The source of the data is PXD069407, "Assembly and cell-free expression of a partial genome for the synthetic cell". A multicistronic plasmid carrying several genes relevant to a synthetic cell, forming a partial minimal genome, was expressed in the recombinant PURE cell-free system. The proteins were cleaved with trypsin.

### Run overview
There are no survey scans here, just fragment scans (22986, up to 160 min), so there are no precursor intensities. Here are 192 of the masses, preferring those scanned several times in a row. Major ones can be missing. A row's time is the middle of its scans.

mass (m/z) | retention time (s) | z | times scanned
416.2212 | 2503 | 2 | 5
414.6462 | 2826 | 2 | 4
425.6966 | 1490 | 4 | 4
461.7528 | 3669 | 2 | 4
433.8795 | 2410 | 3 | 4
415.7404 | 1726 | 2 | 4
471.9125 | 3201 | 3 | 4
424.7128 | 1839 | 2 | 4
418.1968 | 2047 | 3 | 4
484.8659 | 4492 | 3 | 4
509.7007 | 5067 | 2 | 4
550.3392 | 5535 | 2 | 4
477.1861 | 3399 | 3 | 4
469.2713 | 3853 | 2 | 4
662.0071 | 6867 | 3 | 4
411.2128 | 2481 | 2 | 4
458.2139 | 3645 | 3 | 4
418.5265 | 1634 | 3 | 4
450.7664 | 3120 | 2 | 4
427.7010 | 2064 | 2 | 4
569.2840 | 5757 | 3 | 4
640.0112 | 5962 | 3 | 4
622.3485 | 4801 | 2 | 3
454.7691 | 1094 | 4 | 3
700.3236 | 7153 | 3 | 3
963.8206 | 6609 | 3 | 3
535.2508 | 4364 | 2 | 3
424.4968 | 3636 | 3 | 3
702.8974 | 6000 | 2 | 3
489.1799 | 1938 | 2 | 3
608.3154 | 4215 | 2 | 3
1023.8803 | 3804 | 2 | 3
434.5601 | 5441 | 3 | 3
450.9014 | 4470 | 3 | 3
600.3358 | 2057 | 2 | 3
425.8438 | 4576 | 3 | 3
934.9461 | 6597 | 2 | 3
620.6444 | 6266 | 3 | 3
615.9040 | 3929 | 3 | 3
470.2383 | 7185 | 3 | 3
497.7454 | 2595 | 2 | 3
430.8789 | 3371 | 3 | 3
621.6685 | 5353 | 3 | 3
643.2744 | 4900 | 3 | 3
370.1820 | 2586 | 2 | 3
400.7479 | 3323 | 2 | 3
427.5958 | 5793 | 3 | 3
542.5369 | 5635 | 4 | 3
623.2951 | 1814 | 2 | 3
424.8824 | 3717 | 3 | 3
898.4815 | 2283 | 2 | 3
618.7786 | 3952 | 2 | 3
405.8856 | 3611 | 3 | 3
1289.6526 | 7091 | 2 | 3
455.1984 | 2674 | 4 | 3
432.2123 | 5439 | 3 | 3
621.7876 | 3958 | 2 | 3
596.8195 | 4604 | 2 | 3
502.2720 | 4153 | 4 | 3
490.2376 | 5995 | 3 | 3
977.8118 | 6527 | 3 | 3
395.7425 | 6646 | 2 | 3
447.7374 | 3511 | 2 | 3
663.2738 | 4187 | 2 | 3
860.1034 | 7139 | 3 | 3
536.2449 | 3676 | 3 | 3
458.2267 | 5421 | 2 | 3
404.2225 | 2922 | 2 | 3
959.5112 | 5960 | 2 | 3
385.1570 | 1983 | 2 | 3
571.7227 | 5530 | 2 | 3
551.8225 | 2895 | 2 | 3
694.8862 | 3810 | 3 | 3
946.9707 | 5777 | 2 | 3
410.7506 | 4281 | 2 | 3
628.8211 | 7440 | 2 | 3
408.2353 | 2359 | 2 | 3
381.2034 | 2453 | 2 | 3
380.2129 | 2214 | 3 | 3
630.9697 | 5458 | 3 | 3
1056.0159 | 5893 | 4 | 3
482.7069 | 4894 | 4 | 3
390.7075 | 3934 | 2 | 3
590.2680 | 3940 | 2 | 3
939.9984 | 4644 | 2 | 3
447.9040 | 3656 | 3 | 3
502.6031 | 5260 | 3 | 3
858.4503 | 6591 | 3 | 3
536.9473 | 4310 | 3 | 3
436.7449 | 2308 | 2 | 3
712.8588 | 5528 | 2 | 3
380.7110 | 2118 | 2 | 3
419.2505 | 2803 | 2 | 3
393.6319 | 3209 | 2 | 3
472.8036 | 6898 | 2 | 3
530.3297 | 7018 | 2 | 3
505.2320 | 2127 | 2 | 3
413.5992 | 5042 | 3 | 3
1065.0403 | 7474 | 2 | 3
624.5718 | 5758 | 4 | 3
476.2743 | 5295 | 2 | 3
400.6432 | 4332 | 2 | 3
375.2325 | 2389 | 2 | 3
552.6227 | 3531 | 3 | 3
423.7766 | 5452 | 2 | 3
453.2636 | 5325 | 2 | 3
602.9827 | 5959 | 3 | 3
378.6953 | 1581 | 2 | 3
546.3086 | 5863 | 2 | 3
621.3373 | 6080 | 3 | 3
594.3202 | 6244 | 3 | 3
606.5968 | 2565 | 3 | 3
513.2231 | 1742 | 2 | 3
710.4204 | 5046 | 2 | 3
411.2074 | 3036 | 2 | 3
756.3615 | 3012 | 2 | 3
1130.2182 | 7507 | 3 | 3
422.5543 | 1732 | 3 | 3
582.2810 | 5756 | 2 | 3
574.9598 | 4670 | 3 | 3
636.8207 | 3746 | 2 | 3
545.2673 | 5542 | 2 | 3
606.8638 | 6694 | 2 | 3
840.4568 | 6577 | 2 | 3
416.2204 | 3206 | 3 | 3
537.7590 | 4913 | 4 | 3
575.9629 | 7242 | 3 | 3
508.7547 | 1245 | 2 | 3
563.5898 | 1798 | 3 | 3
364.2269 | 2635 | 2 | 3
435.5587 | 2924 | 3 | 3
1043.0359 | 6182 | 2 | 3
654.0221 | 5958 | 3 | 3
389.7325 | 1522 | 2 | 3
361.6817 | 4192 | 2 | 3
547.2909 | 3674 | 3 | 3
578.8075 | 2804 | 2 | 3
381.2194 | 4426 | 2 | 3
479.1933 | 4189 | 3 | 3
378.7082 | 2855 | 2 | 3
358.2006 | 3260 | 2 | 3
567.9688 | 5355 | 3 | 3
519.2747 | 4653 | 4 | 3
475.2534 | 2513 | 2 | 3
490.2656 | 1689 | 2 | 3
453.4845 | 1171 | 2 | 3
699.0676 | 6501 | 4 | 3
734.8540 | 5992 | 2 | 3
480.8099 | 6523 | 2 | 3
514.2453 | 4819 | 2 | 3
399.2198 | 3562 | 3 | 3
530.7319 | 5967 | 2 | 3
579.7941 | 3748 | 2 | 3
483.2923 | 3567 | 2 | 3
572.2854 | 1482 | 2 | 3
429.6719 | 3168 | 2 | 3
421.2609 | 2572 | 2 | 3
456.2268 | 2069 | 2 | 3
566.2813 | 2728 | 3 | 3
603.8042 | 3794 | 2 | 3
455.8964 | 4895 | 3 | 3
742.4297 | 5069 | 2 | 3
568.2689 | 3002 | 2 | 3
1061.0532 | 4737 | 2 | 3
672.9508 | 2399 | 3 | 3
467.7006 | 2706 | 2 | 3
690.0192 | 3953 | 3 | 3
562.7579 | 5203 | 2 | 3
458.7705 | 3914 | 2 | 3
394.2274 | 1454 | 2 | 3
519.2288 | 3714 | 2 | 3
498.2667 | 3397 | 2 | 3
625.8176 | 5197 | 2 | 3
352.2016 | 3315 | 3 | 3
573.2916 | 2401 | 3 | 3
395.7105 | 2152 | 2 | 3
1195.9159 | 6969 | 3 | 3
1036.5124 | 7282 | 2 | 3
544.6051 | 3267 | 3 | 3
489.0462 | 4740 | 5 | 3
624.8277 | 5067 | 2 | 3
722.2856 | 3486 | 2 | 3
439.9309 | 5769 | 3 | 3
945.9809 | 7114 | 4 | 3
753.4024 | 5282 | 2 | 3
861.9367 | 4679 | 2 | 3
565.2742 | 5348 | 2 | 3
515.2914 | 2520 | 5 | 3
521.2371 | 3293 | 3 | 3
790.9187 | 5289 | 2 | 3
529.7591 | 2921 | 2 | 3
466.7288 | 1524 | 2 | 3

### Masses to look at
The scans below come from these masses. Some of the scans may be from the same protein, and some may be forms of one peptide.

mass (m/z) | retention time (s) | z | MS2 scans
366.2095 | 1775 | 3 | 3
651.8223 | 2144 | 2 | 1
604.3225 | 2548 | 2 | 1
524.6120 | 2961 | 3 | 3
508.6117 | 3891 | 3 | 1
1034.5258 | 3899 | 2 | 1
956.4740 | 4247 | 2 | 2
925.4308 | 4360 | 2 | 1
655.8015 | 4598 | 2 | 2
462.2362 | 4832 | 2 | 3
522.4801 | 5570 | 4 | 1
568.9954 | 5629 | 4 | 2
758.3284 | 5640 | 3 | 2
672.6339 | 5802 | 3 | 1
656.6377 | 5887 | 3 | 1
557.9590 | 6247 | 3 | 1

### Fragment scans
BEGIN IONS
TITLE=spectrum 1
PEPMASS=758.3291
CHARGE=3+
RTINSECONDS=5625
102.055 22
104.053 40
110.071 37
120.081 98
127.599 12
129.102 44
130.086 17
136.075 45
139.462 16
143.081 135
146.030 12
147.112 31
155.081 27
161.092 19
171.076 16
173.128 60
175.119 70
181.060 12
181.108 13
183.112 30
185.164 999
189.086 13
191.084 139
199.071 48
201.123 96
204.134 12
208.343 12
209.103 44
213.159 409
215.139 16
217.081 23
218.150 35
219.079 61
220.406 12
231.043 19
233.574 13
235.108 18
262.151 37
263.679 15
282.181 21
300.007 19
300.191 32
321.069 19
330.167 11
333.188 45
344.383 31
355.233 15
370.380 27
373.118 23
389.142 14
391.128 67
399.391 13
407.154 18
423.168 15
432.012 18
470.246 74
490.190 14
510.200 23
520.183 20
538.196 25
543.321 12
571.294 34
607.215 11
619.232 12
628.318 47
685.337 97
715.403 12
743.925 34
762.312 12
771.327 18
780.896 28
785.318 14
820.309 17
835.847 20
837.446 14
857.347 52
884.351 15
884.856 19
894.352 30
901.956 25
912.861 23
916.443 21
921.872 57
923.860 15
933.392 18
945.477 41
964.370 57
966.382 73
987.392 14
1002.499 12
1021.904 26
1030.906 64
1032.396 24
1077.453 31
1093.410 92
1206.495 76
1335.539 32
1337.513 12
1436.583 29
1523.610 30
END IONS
Peptide call: VLSMGDFSTELC[+305.0682]GGTHASR
Certainty: 90%
Next best: nothing close
Protein: Alanine--tRNA ligase (alaS, P00957, Escherichia coli)
Annotation: y1 (175.119), y2 (262.151), y3 (333.188), y4 (470.246), y5 (571.294), y6 (628.318), y7 (685.337), y8 (1093.410), y9 (1206.495), y10 (1335.539), y11 (1436.583), y12 (1523.610), y12^2+ (762.312), y13^2+ (835.847), y15^2+ (921.872), y16^2+ (987.392), y17^2+ (1030.906), b2 (213.159), b3 (300.191), y14-H2O^2+ (884.351), y15-H2O^2+ (912.861), y17-H2O^2+ (1021.904), b3-H2O (282.181), a2 (185.164), internal ST-CO (161.092), internal ST-H2O (171.076), internal LS-CO (173.128), internal HA-CO (181.108), internal LS-H2O (183.112), internal ST (189.086), internal SM-CO (191.084), internal LS (201.123), internal HA (209.103), internal SM (219.079), internal FS (235.108), internal SMGD (391.128), internal GDFS (407.154), E immonium (102.055), M immonium (104.053), H immonium (110.071), F immonium (120.081), y14-H2O^2+ iso1 (884.856)

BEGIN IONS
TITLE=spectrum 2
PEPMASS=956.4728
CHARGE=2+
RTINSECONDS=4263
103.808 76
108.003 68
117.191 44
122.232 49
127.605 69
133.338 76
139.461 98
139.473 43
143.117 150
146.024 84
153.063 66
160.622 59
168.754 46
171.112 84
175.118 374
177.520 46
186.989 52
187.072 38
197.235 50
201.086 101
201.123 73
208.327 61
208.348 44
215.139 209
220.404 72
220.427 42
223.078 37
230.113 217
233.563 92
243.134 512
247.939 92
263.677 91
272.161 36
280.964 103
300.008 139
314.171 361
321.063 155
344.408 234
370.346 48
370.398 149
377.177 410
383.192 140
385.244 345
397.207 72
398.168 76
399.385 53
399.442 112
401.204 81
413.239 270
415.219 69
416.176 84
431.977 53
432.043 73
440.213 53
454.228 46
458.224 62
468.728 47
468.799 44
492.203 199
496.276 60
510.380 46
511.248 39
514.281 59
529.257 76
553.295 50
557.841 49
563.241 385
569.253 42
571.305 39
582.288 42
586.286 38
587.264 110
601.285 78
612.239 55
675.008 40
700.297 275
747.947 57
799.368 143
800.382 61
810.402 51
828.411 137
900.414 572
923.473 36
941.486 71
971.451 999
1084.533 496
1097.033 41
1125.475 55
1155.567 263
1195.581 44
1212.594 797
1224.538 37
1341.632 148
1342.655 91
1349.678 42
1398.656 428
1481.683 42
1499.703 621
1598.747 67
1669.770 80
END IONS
Peptide call: IEAVTGEGAIATVHADSDR
Certainty: 99%
Next best: nothing close
Protein: Alanine--tRNA ligase (alaS, P00957, Escherichia coli)
Annotation: y1 (175.118), y3 (377.177), y4 (492.203), y5 (563.241), y6 (700.297), y7 (799.368), y8 (900.414), y9 (971.451), y10 (1084.533), y11 (1155.567), y12 (1212.594), y13 (1341.632), y14 (1398.656), y15 (1499.703), b2 (243.134), b3 (314.171), b4 (413.239), b5 (514.281), b6 (571.305), b9 (828.411), b10 (941.486), y12-NH3 (1195.581), y15-H2O (1481.683), b5-H2O (496.276), b6-H2O (553.295), b9-H2O (810.402), b10-H2O (923.473), a2 (215.139), a4 (385.244), internal AV-CO (143.117), internal AV (171.112), internal GE (187.072), internal EA (201.086), internal VT (201.123), internal AVT (272.161), internal EAVT (401.204)

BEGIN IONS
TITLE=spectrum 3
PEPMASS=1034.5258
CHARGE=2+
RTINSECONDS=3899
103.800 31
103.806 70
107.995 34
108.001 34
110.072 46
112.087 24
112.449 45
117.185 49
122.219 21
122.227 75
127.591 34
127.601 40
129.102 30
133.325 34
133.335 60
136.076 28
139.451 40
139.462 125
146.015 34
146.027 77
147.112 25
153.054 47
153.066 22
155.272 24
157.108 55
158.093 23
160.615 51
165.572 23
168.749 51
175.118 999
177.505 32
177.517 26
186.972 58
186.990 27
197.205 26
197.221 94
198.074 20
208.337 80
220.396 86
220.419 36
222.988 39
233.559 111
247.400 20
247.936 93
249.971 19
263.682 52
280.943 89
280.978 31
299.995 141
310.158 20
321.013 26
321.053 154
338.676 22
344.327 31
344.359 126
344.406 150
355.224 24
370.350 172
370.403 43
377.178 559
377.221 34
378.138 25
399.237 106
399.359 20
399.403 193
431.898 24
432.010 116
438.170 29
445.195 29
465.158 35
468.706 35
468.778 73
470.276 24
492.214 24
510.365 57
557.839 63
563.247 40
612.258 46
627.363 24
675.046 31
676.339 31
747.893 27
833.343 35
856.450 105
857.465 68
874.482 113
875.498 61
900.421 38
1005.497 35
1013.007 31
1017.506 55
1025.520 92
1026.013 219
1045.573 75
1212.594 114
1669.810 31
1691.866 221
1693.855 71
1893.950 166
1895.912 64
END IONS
Relative to scan 2, this peptide measures about 156.11 Da heavier. The peaks in common include scan 2's y1, y3, y4, y5, y8 and y12. Shifted by that mass: that scan's b2 to 399.237 (b3 here), b3 to 470.276 (b4 here).
Peptide call: RIEAVTGEGAIATVHADSDR
Certainty: 90%
Next best: nothing close
Protein: Alanine--tRNA ligase (alaS, P00957, Escherichia coli)
Annotation: y1 (175.118), y3 (377.178), y4 (492.214), y5 (563.247), y8 (900.421), y12 (1212.594), y17 (1669.810), b3 (399.237), b4 (470.276), b8 (856.450), b17 (1691.866), b19 (1893.950), y1-H2O (157.108), y1-NH3 (158.093), prec-H2O^2+ (1025.520), prec-NH3^2+ (1026.013), H immonium (110.072), R-NH3 immonium (112.087)

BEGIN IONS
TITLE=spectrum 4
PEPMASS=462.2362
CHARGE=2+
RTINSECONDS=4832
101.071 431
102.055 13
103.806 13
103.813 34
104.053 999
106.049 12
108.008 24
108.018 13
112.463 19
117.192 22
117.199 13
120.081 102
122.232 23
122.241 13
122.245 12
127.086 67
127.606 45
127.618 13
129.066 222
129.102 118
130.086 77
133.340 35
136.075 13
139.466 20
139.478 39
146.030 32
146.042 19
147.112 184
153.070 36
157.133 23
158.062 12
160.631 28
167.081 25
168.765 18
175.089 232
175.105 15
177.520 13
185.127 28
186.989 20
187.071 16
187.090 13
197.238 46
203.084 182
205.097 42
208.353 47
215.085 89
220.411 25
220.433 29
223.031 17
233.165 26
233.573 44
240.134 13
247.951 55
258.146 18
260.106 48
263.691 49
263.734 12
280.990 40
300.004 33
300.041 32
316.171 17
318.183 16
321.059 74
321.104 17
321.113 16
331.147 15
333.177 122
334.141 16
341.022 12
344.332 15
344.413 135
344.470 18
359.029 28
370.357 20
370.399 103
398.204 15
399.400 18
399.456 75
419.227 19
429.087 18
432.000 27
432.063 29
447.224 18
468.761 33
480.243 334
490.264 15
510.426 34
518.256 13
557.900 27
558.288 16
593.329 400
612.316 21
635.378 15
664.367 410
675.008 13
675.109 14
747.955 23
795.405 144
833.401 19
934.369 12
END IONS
Peptide call: GAMALFGEK
Certainty: 99%
Next best: nothing close
Protein: Alanine--tRNA ligase (alaS, P00957, Escherichia coli)
Annotation: y1 (147.112), y3 (333.177), y4 (480.243), y5 (593.329), y6 (664.367), y7 (795.405), y7^2+ (398.204), b2 (129.066), b3 (260.106), b4 (331.147), y1-H2O (129.102), y1-NH3 (130.086), y2-H2O (258.146), a2 (101.071), internal AL-CO (157.133), internal AM-CO (175.089), internal AL (185.127), internal GE (187.071), internal AM (203.084), internal FG (205.097), internal MAL (316.171), internal LFG (318.183), internal FGE (334.141), internal LFGE (447.224), E immonium (102.055), M immonium (104.053), F immonium (120.081)

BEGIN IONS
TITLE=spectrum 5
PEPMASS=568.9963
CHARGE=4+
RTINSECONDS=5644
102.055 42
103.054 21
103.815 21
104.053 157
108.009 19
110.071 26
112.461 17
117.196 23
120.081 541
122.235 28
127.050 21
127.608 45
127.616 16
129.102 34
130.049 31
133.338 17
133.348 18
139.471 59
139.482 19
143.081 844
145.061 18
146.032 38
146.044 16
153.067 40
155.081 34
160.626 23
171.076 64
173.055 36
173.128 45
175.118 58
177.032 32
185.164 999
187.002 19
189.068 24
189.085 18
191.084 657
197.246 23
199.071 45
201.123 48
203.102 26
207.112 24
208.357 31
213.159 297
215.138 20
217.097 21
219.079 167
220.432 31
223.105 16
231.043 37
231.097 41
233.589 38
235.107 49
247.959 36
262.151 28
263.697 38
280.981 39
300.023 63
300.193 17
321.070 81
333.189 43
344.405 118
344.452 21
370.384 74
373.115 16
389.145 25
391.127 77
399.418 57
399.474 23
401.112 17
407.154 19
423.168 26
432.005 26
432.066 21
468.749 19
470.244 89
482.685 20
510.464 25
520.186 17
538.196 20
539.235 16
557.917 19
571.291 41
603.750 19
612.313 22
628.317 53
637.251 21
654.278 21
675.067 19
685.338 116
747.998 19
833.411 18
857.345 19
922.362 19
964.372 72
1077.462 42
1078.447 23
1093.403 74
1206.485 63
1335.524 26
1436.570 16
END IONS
Same neutral mass as scan 1, at another charge and at about the same time. Recurring here: scan 1's y4, y5, y6, y7, y8, y9, y10 and y11.
Peptide call: VLSMGDFSTELC[+305.0682]GGTHASR
Certainty: 90%
Next best: nothing close
Protein: Alanine--tRNA ligase (alaS, P00957, Escherichia coli)
Annotation: y1 (175.118), y2 (262.151), y3 (333.189), y4 (470.244), y5 (571.291), y6 (628.317), y7 (685.338), y8 (1093.403), y9 (1206.485), y9^2+ (603.750), y10 (1335.524), y11 (1436.570), b2 (213.159), b3 (300.193), y8-H2O^2+ (538.196), y18-H2O^2+ (1078.447), a2 (185.164), internal SMGD (391.127), internal GDFS (407.154), E immonium (102.055), M immonium (104.053), H immonium (110.071), F immonium (120.081)

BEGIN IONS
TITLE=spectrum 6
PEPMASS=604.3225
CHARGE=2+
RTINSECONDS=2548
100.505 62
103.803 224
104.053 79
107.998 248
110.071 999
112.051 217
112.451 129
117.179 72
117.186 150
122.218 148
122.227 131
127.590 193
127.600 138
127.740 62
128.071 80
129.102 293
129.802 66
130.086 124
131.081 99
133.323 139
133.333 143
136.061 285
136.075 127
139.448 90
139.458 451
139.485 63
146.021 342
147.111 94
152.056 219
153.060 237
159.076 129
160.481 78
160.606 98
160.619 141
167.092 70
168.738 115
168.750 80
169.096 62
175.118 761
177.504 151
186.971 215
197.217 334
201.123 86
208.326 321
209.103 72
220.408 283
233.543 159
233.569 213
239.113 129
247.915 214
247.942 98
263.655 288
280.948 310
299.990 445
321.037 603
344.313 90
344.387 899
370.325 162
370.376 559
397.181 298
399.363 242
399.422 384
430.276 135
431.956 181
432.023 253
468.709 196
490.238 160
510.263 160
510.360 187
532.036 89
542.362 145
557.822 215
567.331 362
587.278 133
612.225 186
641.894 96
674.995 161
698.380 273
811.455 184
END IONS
Peptide call: SATHLMHAALR
Certainty: 99%
Next best: nothing close
Protein: Alanine--tRNA ligase (alaS, P00957, Escherichia coli)
Annotation: y1 (175.118), y4 (430.276), y5 (567.331), y6 (698.380), y7 (811.455), b2 (159.076), b4 (397.181), b5 (510.263), a2 (131.081), M immonium (104.053), H immonium (110.071)

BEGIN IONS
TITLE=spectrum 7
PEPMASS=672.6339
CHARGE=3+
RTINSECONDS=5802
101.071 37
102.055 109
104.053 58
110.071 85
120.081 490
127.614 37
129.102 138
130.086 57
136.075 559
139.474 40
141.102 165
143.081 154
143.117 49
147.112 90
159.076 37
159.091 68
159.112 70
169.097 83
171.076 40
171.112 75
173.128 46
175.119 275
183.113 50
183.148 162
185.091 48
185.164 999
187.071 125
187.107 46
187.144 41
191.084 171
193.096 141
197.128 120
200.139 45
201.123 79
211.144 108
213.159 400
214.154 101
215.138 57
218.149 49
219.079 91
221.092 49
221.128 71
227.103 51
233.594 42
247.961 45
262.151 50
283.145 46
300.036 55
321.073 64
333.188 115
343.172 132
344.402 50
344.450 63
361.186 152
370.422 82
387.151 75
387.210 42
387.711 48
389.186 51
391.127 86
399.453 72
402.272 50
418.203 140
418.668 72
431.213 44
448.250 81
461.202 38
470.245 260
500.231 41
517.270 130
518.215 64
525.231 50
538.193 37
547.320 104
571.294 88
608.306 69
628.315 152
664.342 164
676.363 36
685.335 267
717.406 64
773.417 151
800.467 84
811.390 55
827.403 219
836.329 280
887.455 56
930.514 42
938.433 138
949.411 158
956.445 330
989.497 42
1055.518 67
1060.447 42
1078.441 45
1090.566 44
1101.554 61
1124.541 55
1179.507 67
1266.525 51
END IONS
Against scan 5, this peptide measures about 257.08 Da lighter. Recurring here: scan 5's b2, y1, y2, y3, y4, y5, y6 and y7. Moved by the same mass: that scan's y8 to 836.329, y9 to 949.411, y11 to 1179.507.
Peptide call: VLSMGDFSTELC[+47.9847]GGTHASR
Certainty: 90%
Next best: nothing close
Protein: Alanine--tRNA ligase (alaS, P00957, Escherichia coli)
Annotation: y1 (175.119), y2 (262.151), y3 (333.188), y4 (470.245), y5 (571.294), y6 (628.315), y7 (685.335), y7^2+ (343.172), y8 (836.329), y8^2+ (418.668), y9 (949.411), y11 (1179.507), y12 (1266.525), b2 (213.159), b9 (938.433), y10-H2O (1060.447), a2 (185.164), internal LSMG (389.186), internal SMGD (391.127), internal STEL (431.213), E immonium (102.055), M immonium (104.053), H immonium (110.071), F immonium (120.081)

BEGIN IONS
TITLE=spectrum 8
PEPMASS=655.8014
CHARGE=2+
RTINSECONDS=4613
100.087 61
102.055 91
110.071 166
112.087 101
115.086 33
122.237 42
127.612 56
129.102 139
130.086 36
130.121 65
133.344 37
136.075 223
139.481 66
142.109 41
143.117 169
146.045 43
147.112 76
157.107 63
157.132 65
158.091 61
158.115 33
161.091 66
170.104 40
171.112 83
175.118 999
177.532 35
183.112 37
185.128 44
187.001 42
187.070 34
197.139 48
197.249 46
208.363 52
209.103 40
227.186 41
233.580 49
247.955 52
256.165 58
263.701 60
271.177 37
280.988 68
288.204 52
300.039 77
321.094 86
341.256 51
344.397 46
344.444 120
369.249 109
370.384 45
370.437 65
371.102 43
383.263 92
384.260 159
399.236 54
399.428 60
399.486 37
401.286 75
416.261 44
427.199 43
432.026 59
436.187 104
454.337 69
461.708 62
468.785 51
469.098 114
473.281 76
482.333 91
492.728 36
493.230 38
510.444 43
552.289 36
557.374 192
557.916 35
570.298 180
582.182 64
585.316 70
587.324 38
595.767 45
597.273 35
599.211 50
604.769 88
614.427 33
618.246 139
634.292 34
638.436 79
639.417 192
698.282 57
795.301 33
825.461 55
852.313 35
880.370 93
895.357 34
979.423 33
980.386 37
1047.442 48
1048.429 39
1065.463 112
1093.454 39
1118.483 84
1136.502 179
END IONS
Peptide call: not identified

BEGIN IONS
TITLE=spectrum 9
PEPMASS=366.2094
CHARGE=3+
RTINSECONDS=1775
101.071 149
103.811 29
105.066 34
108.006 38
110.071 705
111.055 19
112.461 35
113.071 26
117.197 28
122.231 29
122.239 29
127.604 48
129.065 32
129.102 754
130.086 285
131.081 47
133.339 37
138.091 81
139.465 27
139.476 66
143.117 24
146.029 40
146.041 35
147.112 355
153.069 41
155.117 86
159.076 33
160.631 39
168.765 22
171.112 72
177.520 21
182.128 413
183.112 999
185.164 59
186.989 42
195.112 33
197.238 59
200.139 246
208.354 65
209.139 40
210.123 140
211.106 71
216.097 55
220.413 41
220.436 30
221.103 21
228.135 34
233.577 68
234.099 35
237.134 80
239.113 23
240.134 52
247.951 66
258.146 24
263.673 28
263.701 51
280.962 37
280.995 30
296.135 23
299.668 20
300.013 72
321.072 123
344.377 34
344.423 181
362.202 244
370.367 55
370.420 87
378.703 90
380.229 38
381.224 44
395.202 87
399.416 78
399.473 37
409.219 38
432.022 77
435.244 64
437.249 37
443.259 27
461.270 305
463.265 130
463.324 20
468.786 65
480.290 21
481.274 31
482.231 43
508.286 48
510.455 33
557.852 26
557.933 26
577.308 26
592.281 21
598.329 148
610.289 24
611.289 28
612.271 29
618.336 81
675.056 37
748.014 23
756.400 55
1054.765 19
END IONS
Peptide call: QVLGTHVSQK
Certainty: 99%
Next best: nothing close
Protein: Alanine--tRNA ligase (alaS, P00957, Escherichia coli)
Annotation: y1 (147.112), y2^2+ (138.091), y3 (362.202), y4 (461.270), y5 (598.329), y5^2+ (299.668), y7 (756.400), y7^2+ (378.703), y8^2+ (435.244), b2 (228.135), y1-H2O (129.102), y1-NH3 (130.086), y2-NH3 (258.146), y4-H2O (443.259), b2-H2O (210.123), b2-NH3 (211.106), b4-H2O (380.229), b5-H2O (481.274), b6-H2O (618.336), a1 (101.071), a2 (200.139), internal GTH (296.135), internal GTHV (395.202), internal LGTH (409.219), H immonium (110.071)

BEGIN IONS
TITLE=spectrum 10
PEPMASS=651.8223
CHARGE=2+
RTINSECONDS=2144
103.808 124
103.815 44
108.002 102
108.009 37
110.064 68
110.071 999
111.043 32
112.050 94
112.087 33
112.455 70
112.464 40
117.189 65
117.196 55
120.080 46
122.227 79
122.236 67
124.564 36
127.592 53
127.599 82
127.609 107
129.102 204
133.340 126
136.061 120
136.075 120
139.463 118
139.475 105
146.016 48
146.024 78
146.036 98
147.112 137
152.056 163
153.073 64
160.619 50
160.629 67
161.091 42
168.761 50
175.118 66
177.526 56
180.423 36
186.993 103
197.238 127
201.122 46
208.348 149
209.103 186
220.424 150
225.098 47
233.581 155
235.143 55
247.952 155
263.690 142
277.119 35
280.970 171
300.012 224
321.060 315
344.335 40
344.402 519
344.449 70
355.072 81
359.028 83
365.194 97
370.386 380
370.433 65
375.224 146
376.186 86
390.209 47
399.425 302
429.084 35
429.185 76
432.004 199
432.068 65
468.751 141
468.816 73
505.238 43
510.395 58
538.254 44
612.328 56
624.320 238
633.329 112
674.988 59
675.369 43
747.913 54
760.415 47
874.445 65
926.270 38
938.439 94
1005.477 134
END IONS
Peptide call: LNHSATHLMHAA
Certainty: 50%
Next best: other (50%)
Protein: Alanine--tRNA ligase (alaS, P00957, Escherichia coli), if the peptide is right
Annotation: y2 (161.091), y4 (429.185), y9 (938.439), y10^2+ (538.254), b3 (365.194), b6 (624.320), b8 (874.445), b9 (1005.477), b5-H2O (505.238), H immonium (110.071)

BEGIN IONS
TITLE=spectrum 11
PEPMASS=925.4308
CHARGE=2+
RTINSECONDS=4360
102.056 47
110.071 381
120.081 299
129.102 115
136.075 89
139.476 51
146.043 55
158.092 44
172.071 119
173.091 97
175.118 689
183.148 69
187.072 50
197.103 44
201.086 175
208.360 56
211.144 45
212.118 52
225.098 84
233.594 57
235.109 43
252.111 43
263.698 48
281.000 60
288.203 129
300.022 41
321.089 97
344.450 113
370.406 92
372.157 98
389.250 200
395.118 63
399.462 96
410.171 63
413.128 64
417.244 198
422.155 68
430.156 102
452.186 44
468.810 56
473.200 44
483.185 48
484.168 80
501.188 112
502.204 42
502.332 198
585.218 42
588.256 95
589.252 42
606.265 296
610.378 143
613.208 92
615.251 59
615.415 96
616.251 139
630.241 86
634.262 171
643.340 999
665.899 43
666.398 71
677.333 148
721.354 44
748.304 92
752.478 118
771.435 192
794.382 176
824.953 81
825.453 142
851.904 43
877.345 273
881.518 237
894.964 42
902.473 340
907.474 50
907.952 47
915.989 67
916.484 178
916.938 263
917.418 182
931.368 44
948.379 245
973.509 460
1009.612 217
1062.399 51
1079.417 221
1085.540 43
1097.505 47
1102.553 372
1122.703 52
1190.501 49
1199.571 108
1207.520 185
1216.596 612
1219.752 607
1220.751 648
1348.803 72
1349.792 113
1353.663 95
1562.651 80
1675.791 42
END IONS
Peptide call: FDFSHNEAMKPEEIR
Certainty: 99%
Next best: nothing close
Protein: Alanine--tRNA ligase (alaS, P00957, Escherichia coli)
Annotation: y1 (175.118), y2 (288.203), y3 (417.244), y5 (643.340), y6 (771.435), y7 (902.473), y8 (973.509), y9 (1102.553), y10 (1216.596), y11 (1353.663), y11^2+ (677.333), y13^2+ (794.382), y14^2+ (851.904), b3 (410.171), b5 (634.262), b6 (748.304), b7 (877.345), b8 (948.379), b9 (1079.417), b10 (1207.520), b13 (1562.651), y1-NH3 (158.092), y10-NH3 (1199.571), b5-H2O (616.251), b9-NH3 (1062.399), b10-NH3 (1190.501), a2 (235.109), a5 (606.265), internal EA-CO (173.091), internal SH-CO (197.103), internal EA (201.086), internal SH (225.098), internal HN (252.111), internal HNEA (452.186), E immonium (102.056), H immonium (110.071), F immonium (120.081)

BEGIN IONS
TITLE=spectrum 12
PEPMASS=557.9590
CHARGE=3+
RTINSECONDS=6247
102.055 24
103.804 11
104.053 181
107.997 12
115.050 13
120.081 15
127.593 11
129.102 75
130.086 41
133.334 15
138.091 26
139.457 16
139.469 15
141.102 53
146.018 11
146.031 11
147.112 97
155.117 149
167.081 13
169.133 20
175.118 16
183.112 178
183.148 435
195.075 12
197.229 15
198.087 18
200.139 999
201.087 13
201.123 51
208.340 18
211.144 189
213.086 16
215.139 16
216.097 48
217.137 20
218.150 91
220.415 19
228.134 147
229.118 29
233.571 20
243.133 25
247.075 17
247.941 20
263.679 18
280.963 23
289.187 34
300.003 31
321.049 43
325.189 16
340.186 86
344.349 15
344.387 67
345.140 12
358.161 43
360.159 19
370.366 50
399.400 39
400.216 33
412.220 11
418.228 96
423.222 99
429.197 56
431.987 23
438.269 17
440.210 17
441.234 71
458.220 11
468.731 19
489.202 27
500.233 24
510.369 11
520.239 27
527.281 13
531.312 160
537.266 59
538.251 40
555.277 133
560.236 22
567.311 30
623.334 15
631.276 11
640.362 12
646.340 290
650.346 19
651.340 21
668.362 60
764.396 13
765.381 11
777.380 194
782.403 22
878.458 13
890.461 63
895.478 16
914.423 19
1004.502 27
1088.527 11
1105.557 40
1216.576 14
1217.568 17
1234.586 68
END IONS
Peptide call: NLPIETNIMDLEAAK
Certainty: 99%
Next best: nothing close
Protein: Alanine--tRNA ligase (alaS, P00957, Escherichia coli)
Annotation: y1 (147.112), y2 (218.150), y3 (289.187), y4 (418.228), y5 (531.312), y6 (646.340), y7 (777.380), y8 (890.461), y9 (1004.502), y10 (1105.557), y11 (1234.586), b2 (228.134), b3 (325.189), b4 (438.269), b5 (567.311), b6 (668.362), b7 (782.403), b8 (895.478), y1-H2O (129.102), y1-NH3 (130.086), y2-NH3 (201.123), y4-H2O (400.216), y10-NH3 (1088.527), y11-H2O (1216.576), y11-NH3 (1217.568), b6-H2O (650.346), b6-NH3 (651.340), b7-H2O (764.396), b7-NH3 (765.381), b8-NH3 (878.458), a2 (200.139), a6 (640.362), internal LP-CO (183.148), internal TN-H2O (198.087), internal EA (201.087), internal LP (211.144), internal IE-CO (215.139), internal TN (216.097), internal DL (229.118), internal IE (243.133), internal MD (247.075), internal PIE (340.186), internal ETN (345.140), internal DLE (358.161), internal IMD (360.159), internal DLEA (429.197), internal PIET (441.234), internal IETN (458.220), internal MDLE (489.202), internal PIETN (555.277), E immonium (102.055), M immonium (104.053)

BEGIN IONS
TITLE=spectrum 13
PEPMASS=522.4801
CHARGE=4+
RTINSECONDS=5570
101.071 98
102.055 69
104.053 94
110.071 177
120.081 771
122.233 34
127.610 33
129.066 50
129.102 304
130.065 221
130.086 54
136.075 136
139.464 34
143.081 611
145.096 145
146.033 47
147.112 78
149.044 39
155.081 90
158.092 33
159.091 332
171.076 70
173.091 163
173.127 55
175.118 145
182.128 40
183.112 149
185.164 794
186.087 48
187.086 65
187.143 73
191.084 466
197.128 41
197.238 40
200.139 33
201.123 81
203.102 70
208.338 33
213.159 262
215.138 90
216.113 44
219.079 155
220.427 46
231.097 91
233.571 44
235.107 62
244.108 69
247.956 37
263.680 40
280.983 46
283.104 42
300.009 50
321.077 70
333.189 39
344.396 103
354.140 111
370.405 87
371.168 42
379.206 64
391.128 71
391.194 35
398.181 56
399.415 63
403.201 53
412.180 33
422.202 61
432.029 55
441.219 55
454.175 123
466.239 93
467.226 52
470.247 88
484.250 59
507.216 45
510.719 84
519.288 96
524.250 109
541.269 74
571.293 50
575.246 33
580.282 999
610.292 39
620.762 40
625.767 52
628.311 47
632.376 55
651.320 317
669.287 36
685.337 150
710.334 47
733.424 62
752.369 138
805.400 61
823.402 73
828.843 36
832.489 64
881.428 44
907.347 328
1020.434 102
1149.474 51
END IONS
Compared with scan 7, this peptide measures about 71.01 Da heavier. Recurring here: scan 7's b2, y1, y3, y4, y5, y6 and y7. Moved by the same mass, divided by the ion's charge: scan 7's y8 to 907.347, y8^2+ to 454.175, y9 to 1020.434.
Peptide call: VLSMGDFSTELC[+119.0041]GGTHASR
Certainty: 90%
Next best: nothing close
Protein: Alanine--tRNA ligase (alaS, P00957, Escherichia coli)
Annotation: y1 (175.118), y3 (333.189), y4 (470.247), y5 (571.293), y6 (628.311), y7 (685.337), y8 (907.347), y8^2+ (454.175), y9 (1020.434), y9^2+ (510.719), y10 (1149.474), y10^2+ (575.246), y11^2+ (625.767), y12^2+ (669.287), y15^2+ (828.843), b2 (213.159), y1-NH3 (158.092), a2 (185.164), internal SMGD (391.128), E immonium (102.055), M immonium (104.053), H immonium (110.071), F immonium (120.081)

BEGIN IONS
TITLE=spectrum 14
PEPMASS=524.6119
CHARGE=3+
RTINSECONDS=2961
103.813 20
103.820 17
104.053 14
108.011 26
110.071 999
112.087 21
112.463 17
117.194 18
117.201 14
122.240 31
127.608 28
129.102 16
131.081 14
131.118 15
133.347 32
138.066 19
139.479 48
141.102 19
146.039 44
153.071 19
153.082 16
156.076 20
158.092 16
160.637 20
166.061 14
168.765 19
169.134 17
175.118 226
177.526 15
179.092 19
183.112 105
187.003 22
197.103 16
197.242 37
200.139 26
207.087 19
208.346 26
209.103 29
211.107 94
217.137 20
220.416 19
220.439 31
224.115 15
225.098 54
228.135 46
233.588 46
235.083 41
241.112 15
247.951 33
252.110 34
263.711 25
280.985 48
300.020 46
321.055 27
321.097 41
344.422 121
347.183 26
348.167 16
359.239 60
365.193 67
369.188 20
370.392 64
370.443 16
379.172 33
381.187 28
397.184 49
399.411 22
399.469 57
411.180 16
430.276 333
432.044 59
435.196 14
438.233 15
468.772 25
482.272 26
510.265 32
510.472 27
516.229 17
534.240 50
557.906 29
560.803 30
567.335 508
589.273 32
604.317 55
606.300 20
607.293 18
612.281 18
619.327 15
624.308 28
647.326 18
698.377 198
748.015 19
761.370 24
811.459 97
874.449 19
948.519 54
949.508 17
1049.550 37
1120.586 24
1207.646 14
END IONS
Compared with scan 6, the neutral mass is about 364.18 Da heavier. Shared peaks include scan 6's y1, y4, y5, y6 and y7. Shifted by that mass: that scan's b4 to 761.370 (b7 here), b5 to 874.449 (b8 here).
Peptide call: LNHSATHLMHAALR
Certainty: 99%
Next best: nothing close
Protein: Alanine--tRNA ligase (alaS, P00957, Escherichia coli)
Annotation: y1 (175.118), y3 (359.239), y4 (430.276), y5 (567.335), y6 (698.377), y7 (811.459), y8 (948.519), y9 (1049.550), y10 (1120.586), y10^2+ (560.803), y11 (1207.646), y11^2+ (604.317), b2 (228.135), b3 (365.193), b6 (624.308), b7 (761.370), b7^2+ (381.187), b8 (874.449), b11^2+ (607.293), y1-NH3 (158.092), b2-NH3 (211.107), b3-H2O (347.183), b3-NH3 (348.167), b4-NH3 (435.196), b6-H2O (606.300), a2 (200.139), internal HS-CO (197.103), internal HS-H2O (207.087), internal HA (209.103), internal NH-CO (224.115), internal HS (225.098), internal NH (252.110), internal HSAT (397.184), internal MHAA (411.180), M immonium (104.053), H immonium (110.071), R-NH3 immonium (112.087)

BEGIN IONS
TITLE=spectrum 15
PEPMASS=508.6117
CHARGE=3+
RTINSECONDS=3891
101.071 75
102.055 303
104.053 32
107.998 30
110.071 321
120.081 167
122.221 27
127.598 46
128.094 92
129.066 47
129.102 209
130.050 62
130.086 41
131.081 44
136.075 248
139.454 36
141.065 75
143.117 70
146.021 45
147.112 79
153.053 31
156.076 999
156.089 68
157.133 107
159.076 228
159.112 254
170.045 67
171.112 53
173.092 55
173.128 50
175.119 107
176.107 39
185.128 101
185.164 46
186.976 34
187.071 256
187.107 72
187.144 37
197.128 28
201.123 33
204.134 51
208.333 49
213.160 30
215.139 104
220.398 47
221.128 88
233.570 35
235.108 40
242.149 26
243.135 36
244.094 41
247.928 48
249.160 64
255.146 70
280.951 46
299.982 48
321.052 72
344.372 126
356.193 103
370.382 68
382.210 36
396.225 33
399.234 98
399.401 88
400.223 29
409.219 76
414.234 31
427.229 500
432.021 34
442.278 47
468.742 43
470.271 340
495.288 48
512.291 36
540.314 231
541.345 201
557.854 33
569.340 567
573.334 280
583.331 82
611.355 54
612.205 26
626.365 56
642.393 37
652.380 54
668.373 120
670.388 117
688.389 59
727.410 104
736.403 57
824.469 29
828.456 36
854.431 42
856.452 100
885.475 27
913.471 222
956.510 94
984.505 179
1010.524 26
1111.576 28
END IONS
Relative to scan 3, this peptide measures about 544.22 Da lighter. Recurring here: scan 3's b3, b4 and b8. Moved by the same mass: that scan's y8 to 356.193 (y3 here), y12 to 668.373 (y7 here).
Peptide call: RIEAVTGEGAIATVH
Certainty: 99%
Next best: nothing close
Protein: Alanine--tRNA ligase (alaS, P00957, Escherichia coli)
Annotation: y1 (156.076), y2 (255.146), y3 (356.193), y4 (427.229), y5 (540.314), y6 (611.355), y7 (668.373), y9 (854.431), b3 (399.234), b4 (470.271), b5 (569.340), b6 (670.388), b7 (727.410), b8 (856.452), b9 (913.471), b10 (984.505), y4-H2O (409.219), b3-NH3 (382.210), b6-H2O (652.380), a4 (442.278), a5 (541.345), a6 (642.393), a8 (828.456), a9 (885.475), a10 (956.510), internal GA-CO (101.071), internal GA (129.066), internal TG-CO (131.081), internal TG-H2O (141.065), internal AV-CO (143.117), internal AI-CO (157.133), internal TG (159.076), internal AV (171.112), internal AT (173.092), internal VT-CO (173.128), internal AI (185.128), internal GE (187.071), internal VT (201.123), internal IE-CO (215.139), internal GAI (242.149), internal IE (243.135), internal GEG (244.094), E immonium (102.055), H immonium (110.071)

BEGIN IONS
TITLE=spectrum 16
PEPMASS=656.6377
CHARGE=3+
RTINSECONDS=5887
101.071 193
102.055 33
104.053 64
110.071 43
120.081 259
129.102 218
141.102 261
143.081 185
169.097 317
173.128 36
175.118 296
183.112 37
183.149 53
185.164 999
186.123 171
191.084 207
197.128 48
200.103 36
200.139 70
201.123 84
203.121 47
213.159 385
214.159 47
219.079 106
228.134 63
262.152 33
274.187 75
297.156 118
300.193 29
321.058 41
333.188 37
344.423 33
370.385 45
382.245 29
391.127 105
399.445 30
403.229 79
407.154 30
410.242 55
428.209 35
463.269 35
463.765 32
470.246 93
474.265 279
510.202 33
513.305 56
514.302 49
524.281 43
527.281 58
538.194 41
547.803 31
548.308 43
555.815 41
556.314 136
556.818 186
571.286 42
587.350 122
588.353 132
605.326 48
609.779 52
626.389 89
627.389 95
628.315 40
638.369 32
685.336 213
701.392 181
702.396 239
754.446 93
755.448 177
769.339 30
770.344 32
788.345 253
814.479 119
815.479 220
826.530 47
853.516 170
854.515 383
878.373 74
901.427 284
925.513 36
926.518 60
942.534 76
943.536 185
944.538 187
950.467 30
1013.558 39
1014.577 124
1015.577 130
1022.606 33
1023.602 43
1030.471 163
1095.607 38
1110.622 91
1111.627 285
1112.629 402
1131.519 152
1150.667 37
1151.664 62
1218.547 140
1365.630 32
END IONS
Compared with scan 7, the neutral mass is about 47.99 Da lighter. Recurring here: that scan's b2, y1, y2, y3, y4, y6 and y7. Moved by the same mass: that scan's y8 to 788.345, y9 to 901.427, y11 to 1131.519, y12 to 1218.547.
Peptide call: VLSMGDFSTELCGGTHASR
Certainty: 99%
Next best: nothing close
Protein: Alanine--tRNA ligase (alaS, P00957, Escherichia coli)
Annotation: y1 (175.118), y2 (262.152), y3 (333.188), y4 (470.246), y6 (628.315), y7 (685.336), y8 (788.345), y9 (901.427), y10 (1030.471), y11 (1131.519), y12 (1218.547), y12^2+ (609.779), y13 (1365.630), y15^2+ (769.339), y17^2+ (878.373), b2 (213.159), b3 (300.193), a2 (185.164), internal SMGD (391.127), internal GDFS (407.154), E immonium (102.055), M immonium (104.053), H immonium (110.071), F immonium (120.081)
Probably mixed in: KVVADIAGVPAQINIAEVR, charge 3, m/z 655.05; its peaks: y2 (274.187), y3 (403.229), y4 (474.265), b5 (513.305), y5 (587.350), b6 (626.389), y6 (701.392), b8 (754.446), y7 (814.479), b9 (853.516), y8 (942.534), y10 (1110.622)

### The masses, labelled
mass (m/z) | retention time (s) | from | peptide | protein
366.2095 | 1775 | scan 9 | QVLGTHVSQK | alaS
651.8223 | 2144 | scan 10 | LNHSATHLMHAA (uncertain) | alaS, if the peptide is right
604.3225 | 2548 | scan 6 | SATHLMHAALR | alaS
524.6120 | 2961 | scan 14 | LNHSATHLMHAALR | alaS
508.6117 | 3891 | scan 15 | RIEAVTGEGAIATVH | alaS
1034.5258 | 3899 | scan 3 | RIEAVTGEGAIATVHADSDR | alaS
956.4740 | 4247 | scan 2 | IEAVTGEGAIATVHADSDR | alaS
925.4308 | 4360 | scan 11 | FDFSHNEAMKPEEIR | alaS
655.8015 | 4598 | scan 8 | no label | -
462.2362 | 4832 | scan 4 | GAMALFGEK | alaS
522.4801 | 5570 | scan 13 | VLSMGDFSTELC[+119.0041]GGTHASR | alaS
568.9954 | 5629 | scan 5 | VLSMGDFSTELC[+305.0682]GGTHASR | alaS
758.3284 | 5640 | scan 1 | VLSMGDFSTELC[+305.0682]GGTHASR | alaS
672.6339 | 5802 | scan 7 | VLSMGDFSTELC[+47.9847]GGTHASR | alaS
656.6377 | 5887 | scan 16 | VLSMGDFSTELCGGTHASR | alaS
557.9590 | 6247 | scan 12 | NLPIETNIMDLEAAK | alaS

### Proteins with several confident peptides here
- Scans 1, 2, 3, 4, 5, 6, 7, 9, 11, 12, 13, 14, 15 and 16: 10 peptides of Alanine--tRNA ligase (alaS, P00957, Escherichia coli). These scans cover residues 562-585, 596-610, 623-637, 640-648, 655-673 and 694-713 of its 876 residues. Scan 10 may belong here too.